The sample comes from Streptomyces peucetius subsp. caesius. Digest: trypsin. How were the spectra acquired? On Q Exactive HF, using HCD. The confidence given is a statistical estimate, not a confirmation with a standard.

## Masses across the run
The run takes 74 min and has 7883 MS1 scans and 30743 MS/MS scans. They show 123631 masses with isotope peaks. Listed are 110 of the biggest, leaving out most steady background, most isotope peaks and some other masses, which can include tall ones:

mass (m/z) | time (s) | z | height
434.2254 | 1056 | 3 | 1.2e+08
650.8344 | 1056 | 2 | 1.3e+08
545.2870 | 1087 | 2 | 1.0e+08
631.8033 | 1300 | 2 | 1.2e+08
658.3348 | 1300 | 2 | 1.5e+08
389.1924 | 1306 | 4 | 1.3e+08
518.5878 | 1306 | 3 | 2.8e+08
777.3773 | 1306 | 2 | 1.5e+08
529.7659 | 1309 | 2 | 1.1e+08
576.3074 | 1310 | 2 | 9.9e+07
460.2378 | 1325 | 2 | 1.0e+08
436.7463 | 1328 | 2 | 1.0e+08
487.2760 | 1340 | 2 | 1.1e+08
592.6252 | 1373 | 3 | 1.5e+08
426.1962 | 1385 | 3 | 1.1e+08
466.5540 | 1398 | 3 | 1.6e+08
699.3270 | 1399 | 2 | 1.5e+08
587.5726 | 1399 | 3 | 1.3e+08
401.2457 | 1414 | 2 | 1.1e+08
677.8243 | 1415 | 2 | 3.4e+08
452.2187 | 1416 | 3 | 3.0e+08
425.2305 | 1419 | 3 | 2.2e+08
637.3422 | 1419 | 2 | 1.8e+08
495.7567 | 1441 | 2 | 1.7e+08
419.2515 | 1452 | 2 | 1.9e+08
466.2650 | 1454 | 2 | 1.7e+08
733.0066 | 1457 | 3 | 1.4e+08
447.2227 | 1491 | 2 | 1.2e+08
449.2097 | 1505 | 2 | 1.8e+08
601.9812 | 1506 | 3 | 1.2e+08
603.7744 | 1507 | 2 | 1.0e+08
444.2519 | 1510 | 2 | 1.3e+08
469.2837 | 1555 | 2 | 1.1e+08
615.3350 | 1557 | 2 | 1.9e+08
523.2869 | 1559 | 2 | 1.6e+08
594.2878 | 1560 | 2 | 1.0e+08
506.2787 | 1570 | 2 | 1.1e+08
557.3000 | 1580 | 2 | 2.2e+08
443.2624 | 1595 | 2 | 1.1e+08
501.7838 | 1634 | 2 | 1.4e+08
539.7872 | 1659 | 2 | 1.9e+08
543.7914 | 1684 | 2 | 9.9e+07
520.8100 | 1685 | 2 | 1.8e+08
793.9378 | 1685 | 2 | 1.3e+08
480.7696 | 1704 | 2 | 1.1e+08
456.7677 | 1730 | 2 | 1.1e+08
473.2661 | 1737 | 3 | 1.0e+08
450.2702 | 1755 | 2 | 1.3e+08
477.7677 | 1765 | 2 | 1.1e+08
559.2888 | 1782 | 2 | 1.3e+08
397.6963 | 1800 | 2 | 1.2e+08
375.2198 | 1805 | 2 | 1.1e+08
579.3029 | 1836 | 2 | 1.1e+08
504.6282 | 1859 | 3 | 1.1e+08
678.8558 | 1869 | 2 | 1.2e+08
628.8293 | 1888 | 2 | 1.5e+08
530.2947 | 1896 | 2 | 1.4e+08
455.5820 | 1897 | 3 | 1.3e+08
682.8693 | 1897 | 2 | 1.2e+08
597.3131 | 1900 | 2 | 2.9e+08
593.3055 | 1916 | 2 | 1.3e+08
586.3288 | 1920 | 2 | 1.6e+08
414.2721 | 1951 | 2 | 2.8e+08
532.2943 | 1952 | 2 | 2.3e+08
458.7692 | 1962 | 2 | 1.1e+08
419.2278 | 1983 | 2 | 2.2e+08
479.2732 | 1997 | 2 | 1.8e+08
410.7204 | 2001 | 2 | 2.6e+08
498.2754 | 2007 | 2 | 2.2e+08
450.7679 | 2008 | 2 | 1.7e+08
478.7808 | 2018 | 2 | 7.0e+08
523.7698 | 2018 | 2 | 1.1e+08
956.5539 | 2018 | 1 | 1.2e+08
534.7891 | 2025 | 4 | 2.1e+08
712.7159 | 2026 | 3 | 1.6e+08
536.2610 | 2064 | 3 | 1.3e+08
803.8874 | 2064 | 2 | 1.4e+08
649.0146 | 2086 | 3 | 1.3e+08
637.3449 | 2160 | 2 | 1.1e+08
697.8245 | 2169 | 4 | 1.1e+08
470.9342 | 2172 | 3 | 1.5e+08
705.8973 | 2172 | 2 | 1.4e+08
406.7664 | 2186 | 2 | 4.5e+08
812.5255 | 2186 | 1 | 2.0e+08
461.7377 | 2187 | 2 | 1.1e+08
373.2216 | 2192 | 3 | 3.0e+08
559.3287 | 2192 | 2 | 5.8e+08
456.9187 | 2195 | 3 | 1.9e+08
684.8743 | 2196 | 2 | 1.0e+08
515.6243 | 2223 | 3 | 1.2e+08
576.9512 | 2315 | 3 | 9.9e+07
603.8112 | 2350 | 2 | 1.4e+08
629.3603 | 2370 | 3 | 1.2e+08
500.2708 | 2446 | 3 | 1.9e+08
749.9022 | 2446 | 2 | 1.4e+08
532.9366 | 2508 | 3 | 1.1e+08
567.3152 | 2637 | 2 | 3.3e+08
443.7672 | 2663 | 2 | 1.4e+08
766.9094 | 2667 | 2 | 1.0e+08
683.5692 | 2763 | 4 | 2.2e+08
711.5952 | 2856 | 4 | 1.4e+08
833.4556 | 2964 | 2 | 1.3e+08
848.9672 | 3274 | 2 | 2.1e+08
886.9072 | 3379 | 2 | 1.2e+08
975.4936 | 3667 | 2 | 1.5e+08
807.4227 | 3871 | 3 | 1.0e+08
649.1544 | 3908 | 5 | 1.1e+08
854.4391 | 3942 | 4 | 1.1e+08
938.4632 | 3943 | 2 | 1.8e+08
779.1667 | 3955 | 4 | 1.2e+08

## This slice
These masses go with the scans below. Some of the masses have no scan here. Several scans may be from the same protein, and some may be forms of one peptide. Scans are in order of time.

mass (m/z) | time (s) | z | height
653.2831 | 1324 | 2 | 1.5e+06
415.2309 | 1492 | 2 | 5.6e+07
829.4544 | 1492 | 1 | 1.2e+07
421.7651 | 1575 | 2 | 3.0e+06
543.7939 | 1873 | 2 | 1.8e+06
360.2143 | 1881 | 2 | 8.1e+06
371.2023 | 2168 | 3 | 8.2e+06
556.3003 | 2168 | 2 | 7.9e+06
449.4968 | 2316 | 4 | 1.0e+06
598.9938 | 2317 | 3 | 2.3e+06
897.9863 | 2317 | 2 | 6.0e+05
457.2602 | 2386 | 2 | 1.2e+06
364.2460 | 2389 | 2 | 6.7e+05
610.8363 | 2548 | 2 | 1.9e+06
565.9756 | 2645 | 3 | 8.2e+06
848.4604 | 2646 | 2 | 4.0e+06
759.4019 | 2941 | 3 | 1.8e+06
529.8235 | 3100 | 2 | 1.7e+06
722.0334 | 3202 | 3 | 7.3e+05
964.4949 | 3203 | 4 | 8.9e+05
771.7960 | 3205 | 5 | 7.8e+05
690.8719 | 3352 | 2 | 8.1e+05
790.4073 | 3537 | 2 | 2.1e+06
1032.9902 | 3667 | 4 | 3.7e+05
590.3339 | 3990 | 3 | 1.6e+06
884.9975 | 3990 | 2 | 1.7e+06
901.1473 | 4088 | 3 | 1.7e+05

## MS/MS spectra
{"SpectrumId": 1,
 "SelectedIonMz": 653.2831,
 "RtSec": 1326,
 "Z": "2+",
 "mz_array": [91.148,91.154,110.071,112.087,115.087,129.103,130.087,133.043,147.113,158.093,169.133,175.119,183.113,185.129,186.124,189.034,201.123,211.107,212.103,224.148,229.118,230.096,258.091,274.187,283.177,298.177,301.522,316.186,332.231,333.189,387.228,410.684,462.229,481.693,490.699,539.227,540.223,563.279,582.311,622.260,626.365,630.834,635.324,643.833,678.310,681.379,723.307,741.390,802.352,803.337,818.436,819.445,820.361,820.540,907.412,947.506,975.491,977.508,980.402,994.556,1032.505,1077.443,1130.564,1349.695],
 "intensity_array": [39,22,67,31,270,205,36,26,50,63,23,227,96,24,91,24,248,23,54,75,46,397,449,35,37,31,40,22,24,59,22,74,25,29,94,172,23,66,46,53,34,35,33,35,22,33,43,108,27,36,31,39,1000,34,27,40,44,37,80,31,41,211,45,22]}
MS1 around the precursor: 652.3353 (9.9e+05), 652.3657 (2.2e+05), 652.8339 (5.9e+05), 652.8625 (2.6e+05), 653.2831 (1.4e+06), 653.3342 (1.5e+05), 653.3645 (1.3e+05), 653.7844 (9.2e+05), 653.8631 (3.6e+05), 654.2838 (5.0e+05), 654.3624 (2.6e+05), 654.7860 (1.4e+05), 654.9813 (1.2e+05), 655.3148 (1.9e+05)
Ion assignments:
820.36,y(7)
258.09,int(PC[Carbamidomethyl])
230.10,int(PC[Carbamidomethyl]-28)
201.12,a(2)
175.12,y(1)
1077.44,y(9)
539.23,y(9)(2+)
490.70,y(8)(2+)
410.68,y(7)(2+)
158.09,y(1)-17
333.19,y(3)
622.26,y(5)
229.12,b(2)
723.31,y(6)
803.34,y(7)-17
298.18,a(3)
112.09,R-17 immonium
481.69,y(8)-18(2+)
802.35,y(7)-18
133.04,C(cam) immonium
462.23,y(4)
211.11,b(2)-18
Ranking: {"EVPC[Carbamidomethyl]PTC[Carbamidomethyl]EGTR": "confident"}

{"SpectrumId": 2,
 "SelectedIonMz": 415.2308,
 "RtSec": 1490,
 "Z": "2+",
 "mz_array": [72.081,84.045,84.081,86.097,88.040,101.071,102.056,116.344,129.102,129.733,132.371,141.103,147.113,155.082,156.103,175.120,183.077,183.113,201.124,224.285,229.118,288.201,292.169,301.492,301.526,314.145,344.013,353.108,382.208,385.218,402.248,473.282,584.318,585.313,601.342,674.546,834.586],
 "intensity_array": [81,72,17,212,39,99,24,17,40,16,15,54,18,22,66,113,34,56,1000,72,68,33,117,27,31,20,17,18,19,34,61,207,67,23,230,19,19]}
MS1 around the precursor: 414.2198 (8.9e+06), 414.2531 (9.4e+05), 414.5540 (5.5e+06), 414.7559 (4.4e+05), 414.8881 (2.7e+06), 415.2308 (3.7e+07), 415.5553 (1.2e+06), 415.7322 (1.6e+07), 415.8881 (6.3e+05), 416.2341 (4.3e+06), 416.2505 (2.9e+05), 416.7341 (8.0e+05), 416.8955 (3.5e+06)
Ion assignments:
201.12,a(2)
601.34,y(5)
86.10,L/I immonium
473.28,y(4)
175.12,y(1)
101.07,Q immonium
84.05,Q-17 immonium
229.12,b(2)
584.32,y(5)-17
402.25,y(3)
88.04,a(1)
385.22,y(3)-17
288.20,y(2)
314.15,int(QAN)
Ranking: {"DIQANIR": "confident"}

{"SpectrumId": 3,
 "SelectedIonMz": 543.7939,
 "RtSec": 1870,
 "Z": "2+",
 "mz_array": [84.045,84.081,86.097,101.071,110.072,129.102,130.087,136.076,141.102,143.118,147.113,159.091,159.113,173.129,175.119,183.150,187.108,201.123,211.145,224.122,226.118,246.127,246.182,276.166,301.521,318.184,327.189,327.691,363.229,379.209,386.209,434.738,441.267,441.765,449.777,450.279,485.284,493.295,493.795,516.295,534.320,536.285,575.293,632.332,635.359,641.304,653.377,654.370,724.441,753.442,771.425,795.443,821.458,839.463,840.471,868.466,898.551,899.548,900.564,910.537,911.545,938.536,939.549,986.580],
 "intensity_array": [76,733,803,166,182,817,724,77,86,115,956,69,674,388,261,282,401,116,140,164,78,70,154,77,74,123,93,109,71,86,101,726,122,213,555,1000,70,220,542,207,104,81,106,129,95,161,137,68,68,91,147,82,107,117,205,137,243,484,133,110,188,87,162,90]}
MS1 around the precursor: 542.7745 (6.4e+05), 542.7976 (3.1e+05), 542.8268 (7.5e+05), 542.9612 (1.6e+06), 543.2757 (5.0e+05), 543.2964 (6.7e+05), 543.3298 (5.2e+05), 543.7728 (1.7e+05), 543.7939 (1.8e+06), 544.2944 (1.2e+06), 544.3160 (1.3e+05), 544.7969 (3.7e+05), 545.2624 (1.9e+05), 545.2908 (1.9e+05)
Ion assignments: no ion series assigned
Ranking: no reliable match

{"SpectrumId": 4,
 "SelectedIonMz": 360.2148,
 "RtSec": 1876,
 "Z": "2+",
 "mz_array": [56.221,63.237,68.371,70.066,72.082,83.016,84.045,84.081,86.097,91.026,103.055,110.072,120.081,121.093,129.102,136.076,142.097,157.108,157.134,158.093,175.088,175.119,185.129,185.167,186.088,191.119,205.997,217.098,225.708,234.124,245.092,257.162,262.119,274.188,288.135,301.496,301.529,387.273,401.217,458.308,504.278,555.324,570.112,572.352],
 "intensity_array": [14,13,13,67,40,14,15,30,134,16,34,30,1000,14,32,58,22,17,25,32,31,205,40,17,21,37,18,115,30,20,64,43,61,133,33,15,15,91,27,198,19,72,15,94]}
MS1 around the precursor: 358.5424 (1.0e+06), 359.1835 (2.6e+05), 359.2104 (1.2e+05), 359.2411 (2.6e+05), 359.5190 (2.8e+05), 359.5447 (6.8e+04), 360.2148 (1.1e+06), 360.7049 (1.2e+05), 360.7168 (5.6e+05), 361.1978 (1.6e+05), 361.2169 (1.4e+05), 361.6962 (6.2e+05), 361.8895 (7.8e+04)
Ion assignments:
120.08,F immonium
175.12,y(1)
458.31,y(4)
86.10,L/I immonium
274.19,y(2)
387.27,y(3)
262.12,b(3)
257.16,y(2)-17
185.13,int(AL)
72.08,V immonium
158.09,y(1)-17
157.13,int(AL-28)
234.12,a(3)
157.11,y(1)-18
Ranking: {"GGFALVR": "tentative"}

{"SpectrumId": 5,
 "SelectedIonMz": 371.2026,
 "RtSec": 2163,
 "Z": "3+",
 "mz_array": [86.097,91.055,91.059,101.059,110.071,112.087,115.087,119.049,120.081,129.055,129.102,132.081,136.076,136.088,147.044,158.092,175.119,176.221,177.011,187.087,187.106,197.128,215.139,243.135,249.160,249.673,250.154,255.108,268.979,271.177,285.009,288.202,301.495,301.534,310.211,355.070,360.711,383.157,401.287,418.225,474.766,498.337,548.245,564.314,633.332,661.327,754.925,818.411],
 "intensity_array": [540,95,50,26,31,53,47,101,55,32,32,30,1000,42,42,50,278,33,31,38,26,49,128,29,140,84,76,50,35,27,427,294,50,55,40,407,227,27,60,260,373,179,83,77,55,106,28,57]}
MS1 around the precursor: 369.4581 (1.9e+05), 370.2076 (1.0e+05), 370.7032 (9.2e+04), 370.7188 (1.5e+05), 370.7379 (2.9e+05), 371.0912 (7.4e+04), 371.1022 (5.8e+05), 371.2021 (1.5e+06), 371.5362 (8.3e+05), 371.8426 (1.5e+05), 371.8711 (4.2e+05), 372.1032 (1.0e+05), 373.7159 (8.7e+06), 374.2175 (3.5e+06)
Ion assignments:
136.08,Y immonium
86.10,L/I immonium
474.77,y(7)(2+)
288.20,y(2)
175.12,y(1)
418.23,y(6)(2+)
360.71,y(5)(2+)
249.16,a(2)
215.14,int(EL-28)
548.25,int(DRFE)
564.31,y(4)
818.41,y(6)-17
120.08,F immonium
112.09,R-17 immonium
158.09,y(1)-17
243.14,int(EL)
271.18,y(2)-17
Ranking: {"YIDRFELR": "confident"}

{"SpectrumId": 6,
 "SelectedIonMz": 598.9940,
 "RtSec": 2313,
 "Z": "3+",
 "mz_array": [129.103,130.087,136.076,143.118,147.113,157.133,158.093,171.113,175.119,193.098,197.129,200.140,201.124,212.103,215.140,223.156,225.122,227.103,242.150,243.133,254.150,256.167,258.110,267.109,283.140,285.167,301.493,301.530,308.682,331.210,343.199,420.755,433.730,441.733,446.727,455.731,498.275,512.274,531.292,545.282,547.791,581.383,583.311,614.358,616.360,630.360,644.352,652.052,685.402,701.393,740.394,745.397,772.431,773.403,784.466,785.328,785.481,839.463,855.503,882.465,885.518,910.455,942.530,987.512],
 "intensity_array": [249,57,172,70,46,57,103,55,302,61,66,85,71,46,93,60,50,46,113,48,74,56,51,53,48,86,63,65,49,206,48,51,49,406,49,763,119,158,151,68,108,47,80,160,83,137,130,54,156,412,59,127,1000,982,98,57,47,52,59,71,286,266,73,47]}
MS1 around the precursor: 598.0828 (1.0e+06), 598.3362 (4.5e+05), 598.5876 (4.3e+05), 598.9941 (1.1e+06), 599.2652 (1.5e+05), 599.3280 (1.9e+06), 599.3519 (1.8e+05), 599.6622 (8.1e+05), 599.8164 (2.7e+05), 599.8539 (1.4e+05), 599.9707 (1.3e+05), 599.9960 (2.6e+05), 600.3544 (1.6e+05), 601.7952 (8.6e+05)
Ion assignments:
772.43,y(8)
773.40,b(7)
455.73,b(8)(2+)
701.39,y(7)
175.12,y(1)
885.52,y(9)
910.46,b(8)
331.21,y(3)
136.08,Y immonium
512.27,b(9)(2+)
531.29,y(5)
630.36,y(6)
644.35,b(6)
745.40,a(7)
242.15,int(AAV)
547.79,b(10)(2+)
158.09,y(1)-17
285.17,b(3)
616.36,a(6)
583.31,b(11)(2+)
882.47,a(8)
143.12,int(AV-28)
545.28,b(5)
256.17,int(IAA)
171.11,int(AV)
267.11,int(EH)
258.11,int(AEG)
446.73,b(8)-18(2+)
Ranking: {"AGRPYVEHIAAVAEGVR": "confident"}

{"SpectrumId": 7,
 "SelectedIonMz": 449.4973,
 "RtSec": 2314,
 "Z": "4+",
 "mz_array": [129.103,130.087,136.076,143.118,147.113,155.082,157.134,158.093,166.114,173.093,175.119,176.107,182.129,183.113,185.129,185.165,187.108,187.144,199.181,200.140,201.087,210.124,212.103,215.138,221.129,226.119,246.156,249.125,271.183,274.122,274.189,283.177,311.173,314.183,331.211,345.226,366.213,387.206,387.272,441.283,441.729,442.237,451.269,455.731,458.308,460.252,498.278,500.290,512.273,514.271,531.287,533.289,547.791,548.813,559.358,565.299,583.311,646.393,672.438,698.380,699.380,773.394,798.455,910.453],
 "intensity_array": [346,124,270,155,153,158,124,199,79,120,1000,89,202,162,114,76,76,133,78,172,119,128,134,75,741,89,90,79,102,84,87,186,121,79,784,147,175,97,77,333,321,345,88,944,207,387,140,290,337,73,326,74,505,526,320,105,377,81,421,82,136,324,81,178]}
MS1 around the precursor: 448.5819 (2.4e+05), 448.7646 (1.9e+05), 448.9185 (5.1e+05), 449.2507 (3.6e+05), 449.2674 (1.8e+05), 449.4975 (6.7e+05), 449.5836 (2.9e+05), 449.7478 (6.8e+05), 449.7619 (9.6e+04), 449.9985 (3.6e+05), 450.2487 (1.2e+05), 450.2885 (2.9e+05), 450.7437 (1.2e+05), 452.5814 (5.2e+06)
Same neutral mass as scan 6, in a different charge state and at about the same time. Shared peaks include that scan's b(8), b(8)(2+), b(9)(2+), b(10)(2+), b(11)(2+), y(1), y(3) and y(5).
Ion assignments:
175.12,y(1)
455.73,b(8)(2+)
331.21,y(3)
547.79,b(10)(2+)
460.25,y(4)
583.31,b(11)(2+)
442.24,y(4)-18
512.27,b(9)(2+)
531.29,y(5)
773.39,b(7)
136.08,Y immonium
158.09,y(1)-17
910.45,b(8)
157.13,int(IA-28)
173.09,int(AE-28)
201.09,int(AE)
185.13,int(IA)
274.19,y(2)
698.38,y(13)-18(2+)
314.18,y(3)-17
Ranking: {"AGRPYVEHIAAVAEGVR": "confident"}

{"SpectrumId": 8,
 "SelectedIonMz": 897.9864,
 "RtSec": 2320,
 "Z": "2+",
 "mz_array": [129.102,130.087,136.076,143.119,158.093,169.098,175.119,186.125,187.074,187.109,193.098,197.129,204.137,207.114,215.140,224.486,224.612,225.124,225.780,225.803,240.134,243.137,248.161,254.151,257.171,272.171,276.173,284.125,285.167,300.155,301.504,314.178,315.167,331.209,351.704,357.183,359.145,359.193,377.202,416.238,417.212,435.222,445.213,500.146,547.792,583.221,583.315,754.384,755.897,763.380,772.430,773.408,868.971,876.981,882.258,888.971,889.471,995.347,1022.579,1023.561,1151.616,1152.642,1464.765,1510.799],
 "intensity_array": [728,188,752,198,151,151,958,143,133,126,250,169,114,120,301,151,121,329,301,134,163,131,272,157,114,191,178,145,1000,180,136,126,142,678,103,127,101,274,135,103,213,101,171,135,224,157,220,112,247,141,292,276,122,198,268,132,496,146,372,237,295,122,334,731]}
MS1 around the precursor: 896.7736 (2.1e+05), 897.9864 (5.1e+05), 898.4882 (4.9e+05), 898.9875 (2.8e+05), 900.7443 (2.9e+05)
The same neutral mass as scan 7, at another charge and at about the same time. Recurring here: that scan's b(10)(2+), b(11)(2+), y(1) and y(3).
Ion assignments:
285.17,b(3)
175.12,y(1)
136.08,Y immonium
1510.80,y(14)
331.21,y(3)
889.47,precursor-17(2+)
1022.58,y(10)
1464.77,b(14)
1151.62,y(11)
772.43,y(8)
755.90,y(14)(2+)
547.79,b(10)(2+)
583.32,b(11)(2+)
300.16,int(VAE)
158.09,y(1)-17
888.97,precursor-18(2+)
314.18,y(3)-17
257.17,a(3)
Ranking: {"AGRPYVEHIAAVAEGVR": "confident"}

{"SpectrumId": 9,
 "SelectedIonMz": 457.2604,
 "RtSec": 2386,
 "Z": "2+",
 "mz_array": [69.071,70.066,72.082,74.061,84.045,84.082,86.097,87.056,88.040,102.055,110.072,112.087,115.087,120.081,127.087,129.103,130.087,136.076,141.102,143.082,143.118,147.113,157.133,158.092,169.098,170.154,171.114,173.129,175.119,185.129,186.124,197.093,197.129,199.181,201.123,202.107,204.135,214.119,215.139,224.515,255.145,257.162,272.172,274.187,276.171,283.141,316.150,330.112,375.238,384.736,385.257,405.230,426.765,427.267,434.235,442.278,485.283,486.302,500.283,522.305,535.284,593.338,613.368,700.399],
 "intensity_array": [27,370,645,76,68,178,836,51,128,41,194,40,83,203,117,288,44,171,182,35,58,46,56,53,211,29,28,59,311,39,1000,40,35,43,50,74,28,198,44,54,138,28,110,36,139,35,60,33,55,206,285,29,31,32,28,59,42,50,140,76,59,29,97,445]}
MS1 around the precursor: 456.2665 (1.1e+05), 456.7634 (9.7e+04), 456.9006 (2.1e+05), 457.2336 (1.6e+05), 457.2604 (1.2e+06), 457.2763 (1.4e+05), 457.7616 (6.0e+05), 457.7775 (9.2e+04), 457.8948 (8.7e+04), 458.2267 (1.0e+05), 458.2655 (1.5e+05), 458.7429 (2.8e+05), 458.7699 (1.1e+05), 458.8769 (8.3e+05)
Ion assignments:
186.12,a(2)
86.10,L/I immonium
72.08,V immonium
700.40,y(6)
70.07,P immonium
175.12,y(1)
385.26,y(3)
214.12,b(2)
500.28,y(4)
255.15,y(2)-17
88.04,D immonium
272.17,y(2)
613.37,y(5)
316.15,int(SLD)
173.13,int(SL-28)
158.09,y(1)-17
87.06,a(1)
201.12,int(SL)
112.09,R-17 immonium
197.09,b(2)-17
283.14,b(3)-18
Ranking: {"NVSLDLPR": "confident"}

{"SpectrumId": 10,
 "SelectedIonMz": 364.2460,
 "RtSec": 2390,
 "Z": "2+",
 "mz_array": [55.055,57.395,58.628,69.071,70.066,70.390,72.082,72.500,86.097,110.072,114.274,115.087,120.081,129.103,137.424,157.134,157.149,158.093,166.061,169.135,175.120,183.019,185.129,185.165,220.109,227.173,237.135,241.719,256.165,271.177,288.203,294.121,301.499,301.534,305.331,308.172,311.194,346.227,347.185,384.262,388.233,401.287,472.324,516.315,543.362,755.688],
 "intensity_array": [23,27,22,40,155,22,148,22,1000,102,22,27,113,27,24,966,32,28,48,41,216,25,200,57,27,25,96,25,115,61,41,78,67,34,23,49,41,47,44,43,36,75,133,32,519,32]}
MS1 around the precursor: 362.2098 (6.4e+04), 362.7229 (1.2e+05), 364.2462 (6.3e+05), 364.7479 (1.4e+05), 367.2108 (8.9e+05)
Ion assignments:
86.10,L/I immonium
157.13,a(2)
543.36,y(5)
175.12,y(1)
185.13,b(2)
472.32,y(4)
256.17,b(3)
401.29,y(3)
271.18,y(2)-17
384.26,y(3)-17
288.20,y(2)
158.09,y(1)-17
Ranking: {"ALAALIR": "leaning", "ALAALLR": "doubtful"}
The I/L forms fit the peaks equally well.

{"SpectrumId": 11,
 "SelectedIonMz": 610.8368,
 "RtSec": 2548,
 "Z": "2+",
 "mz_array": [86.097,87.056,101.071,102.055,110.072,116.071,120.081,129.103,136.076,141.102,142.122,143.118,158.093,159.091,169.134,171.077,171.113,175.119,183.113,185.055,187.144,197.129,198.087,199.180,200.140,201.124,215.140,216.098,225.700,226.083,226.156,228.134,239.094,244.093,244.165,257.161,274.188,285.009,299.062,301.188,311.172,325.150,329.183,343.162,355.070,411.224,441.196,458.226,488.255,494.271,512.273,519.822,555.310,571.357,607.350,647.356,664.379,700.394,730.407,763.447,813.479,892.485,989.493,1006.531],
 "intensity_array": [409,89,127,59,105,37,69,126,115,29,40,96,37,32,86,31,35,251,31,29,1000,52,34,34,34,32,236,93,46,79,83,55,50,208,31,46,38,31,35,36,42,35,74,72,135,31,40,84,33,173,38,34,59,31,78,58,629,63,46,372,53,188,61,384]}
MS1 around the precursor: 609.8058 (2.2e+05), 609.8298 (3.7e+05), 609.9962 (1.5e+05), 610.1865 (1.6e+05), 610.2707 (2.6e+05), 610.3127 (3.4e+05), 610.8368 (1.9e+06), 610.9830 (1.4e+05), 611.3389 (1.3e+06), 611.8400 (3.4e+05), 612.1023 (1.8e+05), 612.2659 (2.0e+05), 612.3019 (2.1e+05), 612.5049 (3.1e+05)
Ion assignments:
187.14,a(2)
664.38,y(6)
86.10,L/I immonium
1006.53,y(9)
763.45,y(7)
175.12,y(1)
215.14,b(2)
244.09,int(NE)
892.49,y(8)
494.27,y(4)
136.08,Y immonium
143.12,int(GL-28)
216.10,int(NE-28)
87.06,N immonium
458.23,b(4)
226.08,int(NE-18)
329.18,b(3)
343.16,int(NEV)
102.06,E immonium
647.36,y(6)-17
228.13,int(LN)
197.13,b(2)-18
257.16,y(2)-17
311.17,b(3)-18
441.20,b(4)-17
274.19,y(2)
158.09,y(1)-17
301.19,a(3)
325.15,int(NEV-18)
171.11,int(GL)
200.14,int(LN-28)
Ranking: {"TLNEVGLGYVR": "confident"}

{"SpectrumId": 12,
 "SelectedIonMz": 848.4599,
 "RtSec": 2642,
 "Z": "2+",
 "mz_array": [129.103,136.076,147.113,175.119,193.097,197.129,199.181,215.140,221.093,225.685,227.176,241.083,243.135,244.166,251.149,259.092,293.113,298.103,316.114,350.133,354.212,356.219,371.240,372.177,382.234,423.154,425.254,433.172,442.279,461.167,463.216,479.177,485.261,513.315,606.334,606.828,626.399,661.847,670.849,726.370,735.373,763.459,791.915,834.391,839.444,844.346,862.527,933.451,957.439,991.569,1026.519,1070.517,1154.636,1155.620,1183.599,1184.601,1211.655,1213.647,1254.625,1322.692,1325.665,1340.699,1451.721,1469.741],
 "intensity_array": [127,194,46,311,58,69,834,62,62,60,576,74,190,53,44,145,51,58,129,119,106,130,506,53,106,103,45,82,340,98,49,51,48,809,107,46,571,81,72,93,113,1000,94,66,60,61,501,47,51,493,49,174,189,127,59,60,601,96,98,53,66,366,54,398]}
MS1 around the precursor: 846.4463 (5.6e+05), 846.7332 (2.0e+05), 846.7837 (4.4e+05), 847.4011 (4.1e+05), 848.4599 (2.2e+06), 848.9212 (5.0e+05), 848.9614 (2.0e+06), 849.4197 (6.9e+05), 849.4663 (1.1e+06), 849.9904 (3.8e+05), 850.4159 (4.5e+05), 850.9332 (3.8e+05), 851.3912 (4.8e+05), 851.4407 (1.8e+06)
Ion assignments:
763.46,y(7)
199.18,a(2)
513.32,y(5)
1211.66,y(11)
227.18,b(2)
626.40,y(6)
371.24,y(3)
862.53,y(8)
991.57,y(9)
1469.74,y(13)
1340.70,y(12)
442.28,y(4)
175.12,y(1)
136.08,Y immonium
243.14,int(LE)
1154.64,y(10)
1070.52,b(9)
259.09,int(EE)
356.22,b(3)
316.11,int(EEG)
350.13,int(EGY)
735.37,y(13)(2+)
606.33,y(11)(2+)
382.23,y(7)(2+)
354.21,y(3)-17
791.92,y(14)(2+)
726.37,y(13)-18(2+)
661.85,y(12)-18(2+)
241.08,int(EE-18)
670.85,y(12)(2+)
197.13,int(PV)
1325.67,b(12)
834.39,b(7)
215.14,int(LE-28)
221.09,int(GY)
1184.60,b(10) M+1
1183.60,b(10)
193.10,int(GY-28)
298.10,int(EEG-18)
1451.72,y(13)-18
1322.69,y(12)-18
372.18,int(LEE)
479.18,int(EEGY)
293.11,int(YE)
485.26,b(4)
933.45,b(8)
425.25,y(4)-17
251.15,int(HI)
Ranking: {"LLEEGYEVHIAAPVR": "confident"}

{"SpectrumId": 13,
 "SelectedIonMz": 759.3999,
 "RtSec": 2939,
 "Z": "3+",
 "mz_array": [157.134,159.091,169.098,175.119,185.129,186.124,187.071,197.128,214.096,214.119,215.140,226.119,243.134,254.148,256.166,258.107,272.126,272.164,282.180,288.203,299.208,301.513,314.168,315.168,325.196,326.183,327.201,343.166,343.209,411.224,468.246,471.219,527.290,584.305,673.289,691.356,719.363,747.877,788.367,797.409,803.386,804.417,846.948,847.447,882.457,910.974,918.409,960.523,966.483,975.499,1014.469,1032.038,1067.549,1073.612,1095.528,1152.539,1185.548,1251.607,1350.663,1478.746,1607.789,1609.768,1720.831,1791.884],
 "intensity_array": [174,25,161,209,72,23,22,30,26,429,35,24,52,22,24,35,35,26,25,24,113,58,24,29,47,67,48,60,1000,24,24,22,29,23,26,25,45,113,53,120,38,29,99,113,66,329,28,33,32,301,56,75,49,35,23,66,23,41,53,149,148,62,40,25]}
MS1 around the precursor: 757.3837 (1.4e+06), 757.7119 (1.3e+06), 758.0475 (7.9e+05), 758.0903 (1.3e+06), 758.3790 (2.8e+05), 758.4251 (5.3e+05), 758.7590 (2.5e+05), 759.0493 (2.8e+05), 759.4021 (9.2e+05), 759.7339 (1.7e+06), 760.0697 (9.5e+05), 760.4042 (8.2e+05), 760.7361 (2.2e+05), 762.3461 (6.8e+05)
Ion assignments:
343.21,y(3)
214.12,b(3)
910.97,y(18)(2+)
975.50,y(19)(2+)
175.12,y(1)
157.13,int(AI-28)
169.10,int(PA)
797.41,y(15)(2+)
847.45,y(16)(2+) M+1
299.21,a(4)
747.88,y(14)(2+)
846.95,y(16)(2+)
1032.04,y(20)(2+)
185.13,int(AI)
326.18,y(3)-17
882.46,y(17)(2+)
1014.47,y(9)
788.37,y(7)
243.13,int(IE)
1067.55,y(21)(2+)
327.20,b(4)
325.20,y(3)-18
719.36,y(13)(2+)
215.14,int(IE-28)
258.11,int(EGA)
966.48,y(19)-18(2+)
159.09,W immonium
256.17,int(AAI)
584.31,b(7)
186.12,a(3)
187.07,int(EG)
Ranking: {"AAAIEGAVVGGPRLPEGWSDPAR": "confident"}

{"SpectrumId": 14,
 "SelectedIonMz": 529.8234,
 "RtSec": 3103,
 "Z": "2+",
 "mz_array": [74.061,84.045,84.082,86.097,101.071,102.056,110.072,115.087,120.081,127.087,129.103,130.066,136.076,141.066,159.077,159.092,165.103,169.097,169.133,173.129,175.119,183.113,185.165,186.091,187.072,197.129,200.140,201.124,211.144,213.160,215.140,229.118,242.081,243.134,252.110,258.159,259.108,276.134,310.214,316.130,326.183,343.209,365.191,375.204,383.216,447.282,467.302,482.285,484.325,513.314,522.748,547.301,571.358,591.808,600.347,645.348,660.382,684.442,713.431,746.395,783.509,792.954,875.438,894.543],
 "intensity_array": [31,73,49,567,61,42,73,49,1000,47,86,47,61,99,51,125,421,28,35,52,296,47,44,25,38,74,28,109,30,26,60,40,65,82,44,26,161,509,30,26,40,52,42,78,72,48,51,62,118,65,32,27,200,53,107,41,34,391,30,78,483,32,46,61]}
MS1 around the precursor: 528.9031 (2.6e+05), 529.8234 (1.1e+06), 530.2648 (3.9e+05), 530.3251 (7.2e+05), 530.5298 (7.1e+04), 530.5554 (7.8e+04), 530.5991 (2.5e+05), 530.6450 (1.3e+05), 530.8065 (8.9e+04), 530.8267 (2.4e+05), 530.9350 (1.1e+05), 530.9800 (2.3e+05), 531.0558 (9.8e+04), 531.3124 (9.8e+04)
Ion assignments:
120.08,F immonium
86.10,L/I immonium
276.13,b(2)
783.51,y(7)
684.44,y(6)
175.12,y(1)
571.36,y(5)
259.11,b(2)-17
484.33,y(4)
201.12,int(LS)
375.20,b(3)
84.05,Q-17 immonium
101.07,Q immonium
894.54,y(8)-17
173.13,int(LS-28)
467.30,y(4)-17
447.28,y(8)-18(2+)
183.11,int(LS-18)
185.17,int(VL-28)
211.14,int(PL)
310.21,int(PLV)
213.16,int(VL)
Ranking: {"FQVLSPLVR": "confident"}
Probable second peptide in the scan: NHLLSLAQLSGIPAR (3+, m/z 530.64): b(2) 252.11, y(3) 343.21, b(3) 365.19, y(5) 513.31, y(6) 600.35, y(7) 713.43

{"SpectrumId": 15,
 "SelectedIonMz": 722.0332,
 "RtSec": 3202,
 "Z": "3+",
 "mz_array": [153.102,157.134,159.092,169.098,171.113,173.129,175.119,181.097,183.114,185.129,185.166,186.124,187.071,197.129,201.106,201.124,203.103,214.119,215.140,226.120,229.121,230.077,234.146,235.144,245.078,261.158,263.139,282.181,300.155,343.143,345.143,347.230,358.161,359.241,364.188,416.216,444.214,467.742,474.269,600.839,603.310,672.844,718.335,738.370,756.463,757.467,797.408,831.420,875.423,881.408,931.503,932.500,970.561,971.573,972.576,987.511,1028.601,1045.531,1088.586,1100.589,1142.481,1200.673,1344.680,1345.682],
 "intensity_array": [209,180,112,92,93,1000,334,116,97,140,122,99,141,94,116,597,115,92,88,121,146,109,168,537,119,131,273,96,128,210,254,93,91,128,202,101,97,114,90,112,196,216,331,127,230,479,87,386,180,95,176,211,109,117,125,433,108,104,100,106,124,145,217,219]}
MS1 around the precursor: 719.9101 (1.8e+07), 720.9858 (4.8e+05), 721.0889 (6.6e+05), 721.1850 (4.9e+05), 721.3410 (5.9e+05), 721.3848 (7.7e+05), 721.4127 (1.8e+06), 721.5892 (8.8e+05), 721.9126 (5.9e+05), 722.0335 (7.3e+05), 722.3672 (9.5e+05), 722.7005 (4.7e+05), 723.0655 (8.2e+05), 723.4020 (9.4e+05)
Ion assignments:
173.13,a(2)
201.12,b(2)
1345.68,y(12) M+1
1344.68,y(12)
672.84,y(12)(2+)
364.19,b(3)
875.42,y(7)
234.15,y(2)
300.16,int(PTT)
738.37,y(6)
1045.53,y(9)
183.11,b(2)-18
347.23,y(3)
358.16,int(LDE)
Ranking: {"TVYVLDEPTTGLHFEDISK": "fairly confident"}

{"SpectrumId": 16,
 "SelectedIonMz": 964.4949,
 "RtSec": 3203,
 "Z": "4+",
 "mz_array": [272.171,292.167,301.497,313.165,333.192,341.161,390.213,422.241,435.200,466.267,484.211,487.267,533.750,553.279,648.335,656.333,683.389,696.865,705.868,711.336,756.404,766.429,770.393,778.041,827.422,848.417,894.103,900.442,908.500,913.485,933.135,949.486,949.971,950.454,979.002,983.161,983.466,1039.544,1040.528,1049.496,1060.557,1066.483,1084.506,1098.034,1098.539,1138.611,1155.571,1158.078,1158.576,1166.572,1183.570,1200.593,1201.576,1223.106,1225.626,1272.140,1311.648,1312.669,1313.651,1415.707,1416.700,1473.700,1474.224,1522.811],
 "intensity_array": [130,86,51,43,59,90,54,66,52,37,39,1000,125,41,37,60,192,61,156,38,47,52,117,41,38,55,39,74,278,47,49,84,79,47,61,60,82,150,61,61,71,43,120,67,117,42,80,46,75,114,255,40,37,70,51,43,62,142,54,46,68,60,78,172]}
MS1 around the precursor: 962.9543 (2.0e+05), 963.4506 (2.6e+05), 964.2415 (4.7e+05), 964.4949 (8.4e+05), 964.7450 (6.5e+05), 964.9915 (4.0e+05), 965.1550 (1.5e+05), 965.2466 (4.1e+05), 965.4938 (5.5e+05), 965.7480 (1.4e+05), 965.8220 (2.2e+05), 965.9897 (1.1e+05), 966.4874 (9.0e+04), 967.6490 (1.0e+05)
Ion assignments:
487.27,y(4)
908.50,y(8)
1183.57,b(11)
683.39,y(6)
1522.81,y(14)
705.87,b(13)(2+)
1039.54,y(9)
1312.67,y(12)
533.75,b(10)-18(2+)
1084.51,b(10)
770.39,b(14)(2+)
1098.54,b(20)(2+) M+1
1166.57,b(21)(2+)
341.16,int(PGW)
949.49,b(17)(2+)
983.47,b(9)
1155.57,b(32)(3+)
1158.58,y(21)(2+) M+1
1098.03,b(20)(2+)
422.24,int(PQPV)
1311.65,b(12)
979.00,y(18)(2+)
696.87,b(13)-18(2+)
656.33,b(12)(2+)
1473.70,b(27)(2+)
333.19,y(2)
848.42,y(23)(3+)
390.21,y(3)
435.20,int(PAEH)
1225.63,y(11)
1158.08,y(21)(2+)
1272.14,y(23)(2+)
1066.48,b(10)-18
1138.61,y(10)
778.04,b(21)(3+)
711.34,b(6)
648.34,y(12)-17(2+)
Ranking: {"VPNERDNASTVKVEINMPAEHPLSSVMPQPVPGWK via the M+1 peak": "confident"}

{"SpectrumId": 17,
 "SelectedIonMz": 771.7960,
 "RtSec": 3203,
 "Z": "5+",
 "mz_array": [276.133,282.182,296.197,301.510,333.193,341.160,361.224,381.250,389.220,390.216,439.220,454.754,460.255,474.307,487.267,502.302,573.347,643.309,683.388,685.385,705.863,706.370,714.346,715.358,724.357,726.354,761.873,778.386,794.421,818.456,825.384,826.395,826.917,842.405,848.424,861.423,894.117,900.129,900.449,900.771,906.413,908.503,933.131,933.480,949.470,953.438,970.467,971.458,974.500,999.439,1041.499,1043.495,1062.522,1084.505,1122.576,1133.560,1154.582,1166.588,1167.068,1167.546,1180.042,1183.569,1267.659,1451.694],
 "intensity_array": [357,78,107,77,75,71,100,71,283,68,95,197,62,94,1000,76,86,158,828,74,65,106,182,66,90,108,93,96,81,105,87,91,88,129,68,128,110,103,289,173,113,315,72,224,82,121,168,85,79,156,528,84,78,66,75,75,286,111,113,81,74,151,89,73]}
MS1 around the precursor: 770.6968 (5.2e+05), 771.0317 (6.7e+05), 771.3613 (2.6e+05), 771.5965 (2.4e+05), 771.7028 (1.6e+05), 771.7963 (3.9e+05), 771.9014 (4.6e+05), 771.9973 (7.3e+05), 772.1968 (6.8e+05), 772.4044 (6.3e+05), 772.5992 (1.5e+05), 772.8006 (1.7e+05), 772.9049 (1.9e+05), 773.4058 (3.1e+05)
Ion assignments:
487.27,y(4)
683.39,y(6)
908.50,y(8)
454.75,y(8)(2+)
1183.57,b(11)
1166.59,b(21)(2+)
706.37,b(13)(2+) M+1
761.87,b(14)-17(2+)
825.38,b(7)
949.47,b(17)(2+)
794.42,y(7)-17
333.19,y(2)
341.16,int(PGW)
848.42,y(23)(3+)
390.22,y(3)
1084.51,b(10)
705.86,b(13)(2+)
Ranking: {"VPNERDNASTVKVEINMPAEHPLSSVMPQPVPGWK via the M+1 peak": "fairly confident"}

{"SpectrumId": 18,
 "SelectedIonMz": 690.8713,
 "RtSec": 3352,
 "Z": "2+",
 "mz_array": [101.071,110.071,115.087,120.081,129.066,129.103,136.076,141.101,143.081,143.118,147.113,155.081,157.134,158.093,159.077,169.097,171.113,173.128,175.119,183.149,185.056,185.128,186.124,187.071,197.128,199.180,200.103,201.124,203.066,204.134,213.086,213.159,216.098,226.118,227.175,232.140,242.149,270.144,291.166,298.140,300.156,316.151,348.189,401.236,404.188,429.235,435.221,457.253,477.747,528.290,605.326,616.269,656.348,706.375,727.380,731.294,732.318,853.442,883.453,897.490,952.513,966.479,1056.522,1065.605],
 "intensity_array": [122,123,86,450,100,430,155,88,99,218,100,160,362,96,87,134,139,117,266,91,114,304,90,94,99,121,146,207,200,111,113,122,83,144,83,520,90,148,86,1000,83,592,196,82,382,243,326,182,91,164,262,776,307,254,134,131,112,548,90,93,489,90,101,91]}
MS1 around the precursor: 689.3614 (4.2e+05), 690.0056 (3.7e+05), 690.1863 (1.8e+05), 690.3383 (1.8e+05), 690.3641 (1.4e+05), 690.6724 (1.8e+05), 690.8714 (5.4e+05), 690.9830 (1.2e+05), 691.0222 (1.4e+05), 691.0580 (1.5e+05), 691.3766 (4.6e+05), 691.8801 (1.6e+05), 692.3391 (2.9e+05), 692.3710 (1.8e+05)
Ion assignments:
298.14,b(3)-18
316.15,b(3)
853.44,y(9)
952.51,y(10)
120.08,F immonium
129.10,y(1)-18
435.22,y(5)
605.33,y(7)
706.38,y(8)
429.24,b(4)
203.07,b(2)
348.19,y(4)
185.06,b(2)-18
204.13,y(2)
147.11,y(1)
1065.61,y(11)
186.12,y(2)-18
291.17,y(3)
Ranking: {"DSLIVFTGLSGSGK": "confident"}

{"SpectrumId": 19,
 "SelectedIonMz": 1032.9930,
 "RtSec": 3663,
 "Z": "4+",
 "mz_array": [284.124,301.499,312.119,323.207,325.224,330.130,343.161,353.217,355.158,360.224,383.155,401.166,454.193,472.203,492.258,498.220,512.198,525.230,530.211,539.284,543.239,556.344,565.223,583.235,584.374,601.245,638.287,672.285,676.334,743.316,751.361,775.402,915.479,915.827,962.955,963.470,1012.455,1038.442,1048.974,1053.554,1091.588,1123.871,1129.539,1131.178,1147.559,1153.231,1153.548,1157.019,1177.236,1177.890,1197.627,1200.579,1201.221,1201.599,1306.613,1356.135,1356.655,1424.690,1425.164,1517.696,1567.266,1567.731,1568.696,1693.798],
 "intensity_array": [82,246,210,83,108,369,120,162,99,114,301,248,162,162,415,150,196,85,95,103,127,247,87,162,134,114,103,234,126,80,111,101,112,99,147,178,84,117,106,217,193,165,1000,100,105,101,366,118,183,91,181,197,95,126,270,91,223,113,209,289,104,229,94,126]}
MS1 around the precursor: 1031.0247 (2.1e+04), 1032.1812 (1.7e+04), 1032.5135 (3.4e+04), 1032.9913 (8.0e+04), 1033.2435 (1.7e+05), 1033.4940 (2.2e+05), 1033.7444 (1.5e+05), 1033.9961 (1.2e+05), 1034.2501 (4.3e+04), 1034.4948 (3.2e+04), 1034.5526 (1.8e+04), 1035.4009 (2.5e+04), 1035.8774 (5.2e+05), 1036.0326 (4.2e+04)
Ion assignments:
1129.54,y(30)(3+)
492.26,y(4)
330.13,int(AEE)
383.16,b(4)-18
1517.70,b(16)
1306.61,y(22)(2+)
401.17,b(4)
672.29,b(7)
312.12,int(AEE-18)
1200.58,y(33)(3+)
512.20,b(5)-18
353.22,int(PGVV)
583.24,b(6)-18
962.96,y(15)(2+)
1693.80,y(30)(2+)
343.16,int(EAAA)
1157.02,y(19)(2+)
1038.44,y(8)
601.25,b(6)
1424.69,y(24)(2+)
1048.97,y(17)(2+)
1567.27,y(27)(2+)
539.28,int(PGVVGE)
1153.23,y(31)(3+)
355.16,int(QEP)
530.21,b(5)
1356.14,y(23)(2+)
284.12,int(EPG)
743.32,b(8)
Ranking: {"EAAEEAAAPGVVGEHVSLVSEGDRVVTHFFEC[Carbamidomethyl]QEPGYR": "fairly confident"}

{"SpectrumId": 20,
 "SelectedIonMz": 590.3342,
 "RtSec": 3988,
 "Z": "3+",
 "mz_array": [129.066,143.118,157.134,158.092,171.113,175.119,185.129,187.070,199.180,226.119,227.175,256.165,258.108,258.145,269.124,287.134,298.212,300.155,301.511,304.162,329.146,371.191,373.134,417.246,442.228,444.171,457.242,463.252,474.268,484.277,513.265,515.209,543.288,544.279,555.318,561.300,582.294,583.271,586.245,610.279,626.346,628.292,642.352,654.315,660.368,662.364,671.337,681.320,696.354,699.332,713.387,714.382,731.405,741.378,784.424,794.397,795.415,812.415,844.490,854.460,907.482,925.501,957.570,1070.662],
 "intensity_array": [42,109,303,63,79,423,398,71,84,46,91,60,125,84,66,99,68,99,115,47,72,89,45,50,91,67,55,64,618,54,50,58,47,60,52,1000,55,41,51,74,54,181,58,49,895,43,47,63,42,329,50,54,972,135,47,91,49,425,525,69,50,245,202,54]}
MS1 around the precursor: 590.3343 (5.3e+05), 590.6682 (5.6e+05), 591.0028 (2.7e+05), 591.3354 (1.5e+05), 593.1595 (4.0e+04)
Ion assignments:
561.30,y(5)
731.41,y(7)
660.37,y(6)
474.27,y(4)
844.49,y(8)
812.42,b(9)
175.12,y(1)
185.13,b(2)
699.33,b(8)
157.13,a(2)
925.50,b(10)
957.57,y(9)
628.29,b(7)
258.11,int(AGE)
143.12,int(AV-28)
300.16,int(DAL)
287.13,y(2)-17
442.23,b(5)
227.18,int(LL)
371.19,int(ADAL)
199.18,int(LL-28)
258.15,int(AVS)
171.11,int(AV)
610.28,b(7)-18
329.15,int(AAGE)
187.07,int(GE)
298.21,int(ALL)
158.09,y(1)-17
681.32,b(8)-18
544.28,y(5)-17
256.17,b(3)
642.35,y(6)-18
457.24,y(4)-17
714.38,y(7)-17
1070.66,y(10)
417.25,y(3)
513.27,b(6)
907.48,b(10)-18
543.29,y(5)-18
304.16,y(2)
671.34,a(8)
784.42,y(16)-17(2+)
373.13,int(GEAD)
129.07,int(AG)
Ranking: {"LAAGEADALLLAVSGLER": "confident"}

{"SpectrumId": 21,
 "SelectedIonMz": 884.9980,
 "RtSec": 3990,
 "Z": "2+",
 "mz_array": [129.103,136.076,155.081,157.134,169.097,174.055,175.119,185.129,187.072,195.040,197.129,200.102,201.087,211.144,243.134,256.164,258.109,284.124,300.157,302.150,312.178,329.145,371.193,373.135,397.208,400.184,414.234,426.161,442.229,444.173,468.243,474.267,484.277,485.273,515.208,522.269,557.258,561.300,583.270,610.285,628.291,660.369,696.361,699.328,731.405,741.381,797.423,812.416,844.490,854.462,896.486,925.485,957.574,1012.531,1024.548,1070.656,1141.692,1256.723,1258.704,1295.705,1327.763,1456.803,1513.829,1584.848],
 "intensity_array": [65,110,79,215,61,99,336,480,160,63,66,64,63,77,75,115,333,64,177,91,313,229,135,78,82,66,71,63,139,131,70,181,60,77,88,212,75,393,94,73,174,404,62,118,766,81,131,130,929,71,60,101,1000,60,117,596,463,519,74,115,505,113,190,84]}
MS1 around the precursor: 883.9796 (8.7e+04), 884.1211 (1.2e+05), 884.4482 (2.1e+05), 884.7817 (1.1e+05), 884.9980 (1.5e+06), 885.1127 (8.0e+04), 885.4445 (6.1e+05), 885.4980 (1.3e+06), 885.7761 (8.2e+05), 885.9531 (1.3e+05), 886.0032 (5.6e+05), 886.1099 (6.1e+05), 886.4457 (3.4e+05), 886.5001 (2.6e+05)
The same neutral mass as scan 20, at another charge and at about the same time. Shared peaks include that scan's y(1), y(4), y(5), y(6), y(7), y(8), y(9) and y(10).
Ion assignments:
957.57,y(9)
844.49,y(8)
731.41,y(7)
1070.66,y(10)
1256.72,y(12)
1327.76,y(13)
185.13,b(2)
1141.69,y(11)
660.37,y(6)
561.30,y(5)
175.12,y(1)
258.11,int(AGE)
329.15,int(AAGE)
157.13,a(2)
1513.83,y(15)
474.27,y(4)
300.16,int(DAL)
628.29,b(7)
187.07,int(GE)
442.23,b(5)
371.19,int(ADAL)
812.42,b(9)
699.33,b(8)
256.16,b(3)
1456.80,y(14)
1584.85,y(16)
373.14,int(GEAD)
243.13,int(LE)
610.29,b(7)-18
414.23,a(5)
200.10,int(AAG)
201.09,int(EA)
Ranking: {"LAAGEADALLLAVSGLER": "confident"}

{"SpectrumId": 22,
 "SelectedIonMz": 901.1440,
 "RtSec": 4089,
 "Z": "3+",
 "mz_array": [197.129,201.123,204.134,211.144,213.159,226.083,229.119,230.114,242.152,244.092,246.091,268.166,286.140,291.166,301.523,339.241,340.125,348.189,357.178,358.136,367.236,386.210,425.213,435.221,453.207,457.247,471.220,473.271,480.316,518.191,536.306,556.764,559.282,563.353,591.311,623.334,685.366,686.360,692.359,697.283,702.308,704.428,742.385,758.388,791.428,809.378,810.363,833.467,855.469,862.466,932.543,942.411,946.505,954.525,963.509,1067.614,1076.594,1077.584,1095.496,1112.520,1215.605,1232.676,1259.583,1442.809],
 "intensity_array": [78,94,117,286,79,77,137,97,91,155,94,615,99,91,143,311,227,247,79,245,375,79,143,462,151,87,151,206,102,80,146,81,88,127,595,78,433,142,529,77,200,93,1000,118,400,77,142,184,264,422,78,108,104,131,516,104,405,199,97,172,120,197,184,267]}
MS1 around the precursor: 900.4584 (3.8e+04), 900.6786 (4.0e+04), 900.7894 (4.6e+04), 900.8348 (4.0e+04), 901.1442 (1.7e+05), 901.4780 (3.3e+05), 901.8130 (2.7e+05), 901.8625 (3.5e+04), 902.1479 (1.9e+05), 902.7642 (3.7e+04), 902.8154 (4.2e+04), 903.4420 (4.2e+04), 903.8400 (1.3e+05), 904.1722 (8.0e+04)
Ion assignments:
268.17,int(PLG)
591.31,y(7)
692.36,y(8)
963.51,y(11)
435.22,y(5)
862.47,y(10)
1076.59,y(12)
791.43,y(9)
367.24,int(PLGV)
211.14,int(PL)
1442.81,y(16)
348.19,y(4)
358.14,b(3)
340.13,b(3)-18
1232.68,y(14)
1259.58,b(11)
1112.52,b(10)
244.09,b(2)
471.22,b(4)
453.21,b(4)-18
810.36,b(7)-17
229.12,int(DI)
204.13,y(2)
942.41,b(8)
480.32,int(PLGVL)
286.14,int(DVA)
1095.50,b(10)-17
201.12,int(VT)
242.15,int(LQ)
291.17,y(3)
357.18,int(LQD)
213.16,int(VL)
697.28,b(6)-17
226.08,b(2)-18
809.38,b(7)-18
Ranking: {"ENNLQDIDVAFPLGVLTAVTGVSGSGK": "confident"}

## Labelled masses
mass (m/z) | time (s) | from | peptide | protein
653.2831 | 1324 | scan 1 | EVPC[Carbamidomethyl]PTC[Carbamidomethyl]EGTR | uvrA
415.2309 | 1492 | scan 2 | DIQANIR | -
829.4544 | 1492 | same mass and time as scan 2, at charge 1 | DIQANIR | -
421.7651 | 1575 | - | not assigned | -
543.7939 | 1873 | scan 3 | not assigned | -
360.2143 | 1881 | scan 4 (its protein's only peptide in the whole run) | GGFALVR (uncertain) | S8 family serine peptidase (A0ABY6IE03), if the peptide is right (rests on one peptide)
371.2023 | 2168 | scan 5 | YIDRFELR | -
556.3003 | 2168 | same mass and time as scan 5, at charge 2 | YIDRFELR | -
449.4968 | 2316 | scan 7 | AGRPYVEHIAAVAEGVR | -
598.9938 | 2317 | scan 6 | AGRPYVEHIAAVAEGVR | -
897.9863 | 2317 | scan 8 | AGRPYVEHIAAVAEGVR | -
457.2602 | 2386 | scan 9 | NVSLDLPR | uvrA
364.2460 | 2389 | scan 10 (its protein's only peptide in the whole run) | ALAALIR (I or L uncertain) | Uncharacterized protein (A0ABY6I5V3) (rests on one peptide)
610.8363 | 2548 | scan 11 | TLNEVGLGYVR | uvrA
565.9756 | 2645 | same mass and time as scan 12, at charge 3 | LLEEGYEVHIAAPVR | -
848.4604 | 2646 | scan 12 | LLEEGYEVHIAAPVR | -
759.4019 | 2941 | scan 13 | AAAIEGAVVGGPRLPEGWSDPAR | -
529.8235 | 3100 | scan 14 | FQVLSPLVR | uvrA
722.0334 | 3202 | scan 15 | TVYVLDEPTTGLHFEDISK | uvrA
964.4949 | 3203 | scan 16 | VPNERDNASTVKVEINMPAEHPLSSVMPQPVPGWK via the M+1 peak | -
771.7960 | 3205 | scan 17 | VPNERDNASTVKVEINMPAEHPLSSVMPQPVPGWK via the M+1 peak | -
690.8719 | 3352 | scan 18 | DSLIVFTGLSGSGK | uvrA
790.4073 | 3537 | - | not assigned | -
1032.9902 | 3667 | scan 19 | EAAEEAAAPGVVGEHVSLVSEGDRVVTHFFEC[Carbamidomethyl]QEPGYR | -
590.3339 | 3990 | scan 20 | LAAGEADALLLAVSGLER | -
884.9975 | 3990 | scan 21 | LAAGEADALLLAVSGLER | -
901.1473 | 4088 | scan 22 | ENNLQDIDVAFPLGVLTAVTGVSGSGK | uvrA

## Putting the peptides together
- Scans 1, 9, 11, 14, 15, 18 and 22: 7 peptides of UvrABC system protein A (uvrA, A0ABY6I6B4). These scans cover residues 17-38, 149-157, 409-419, 626-652, 817-827 and 857-875 of its 991 residues.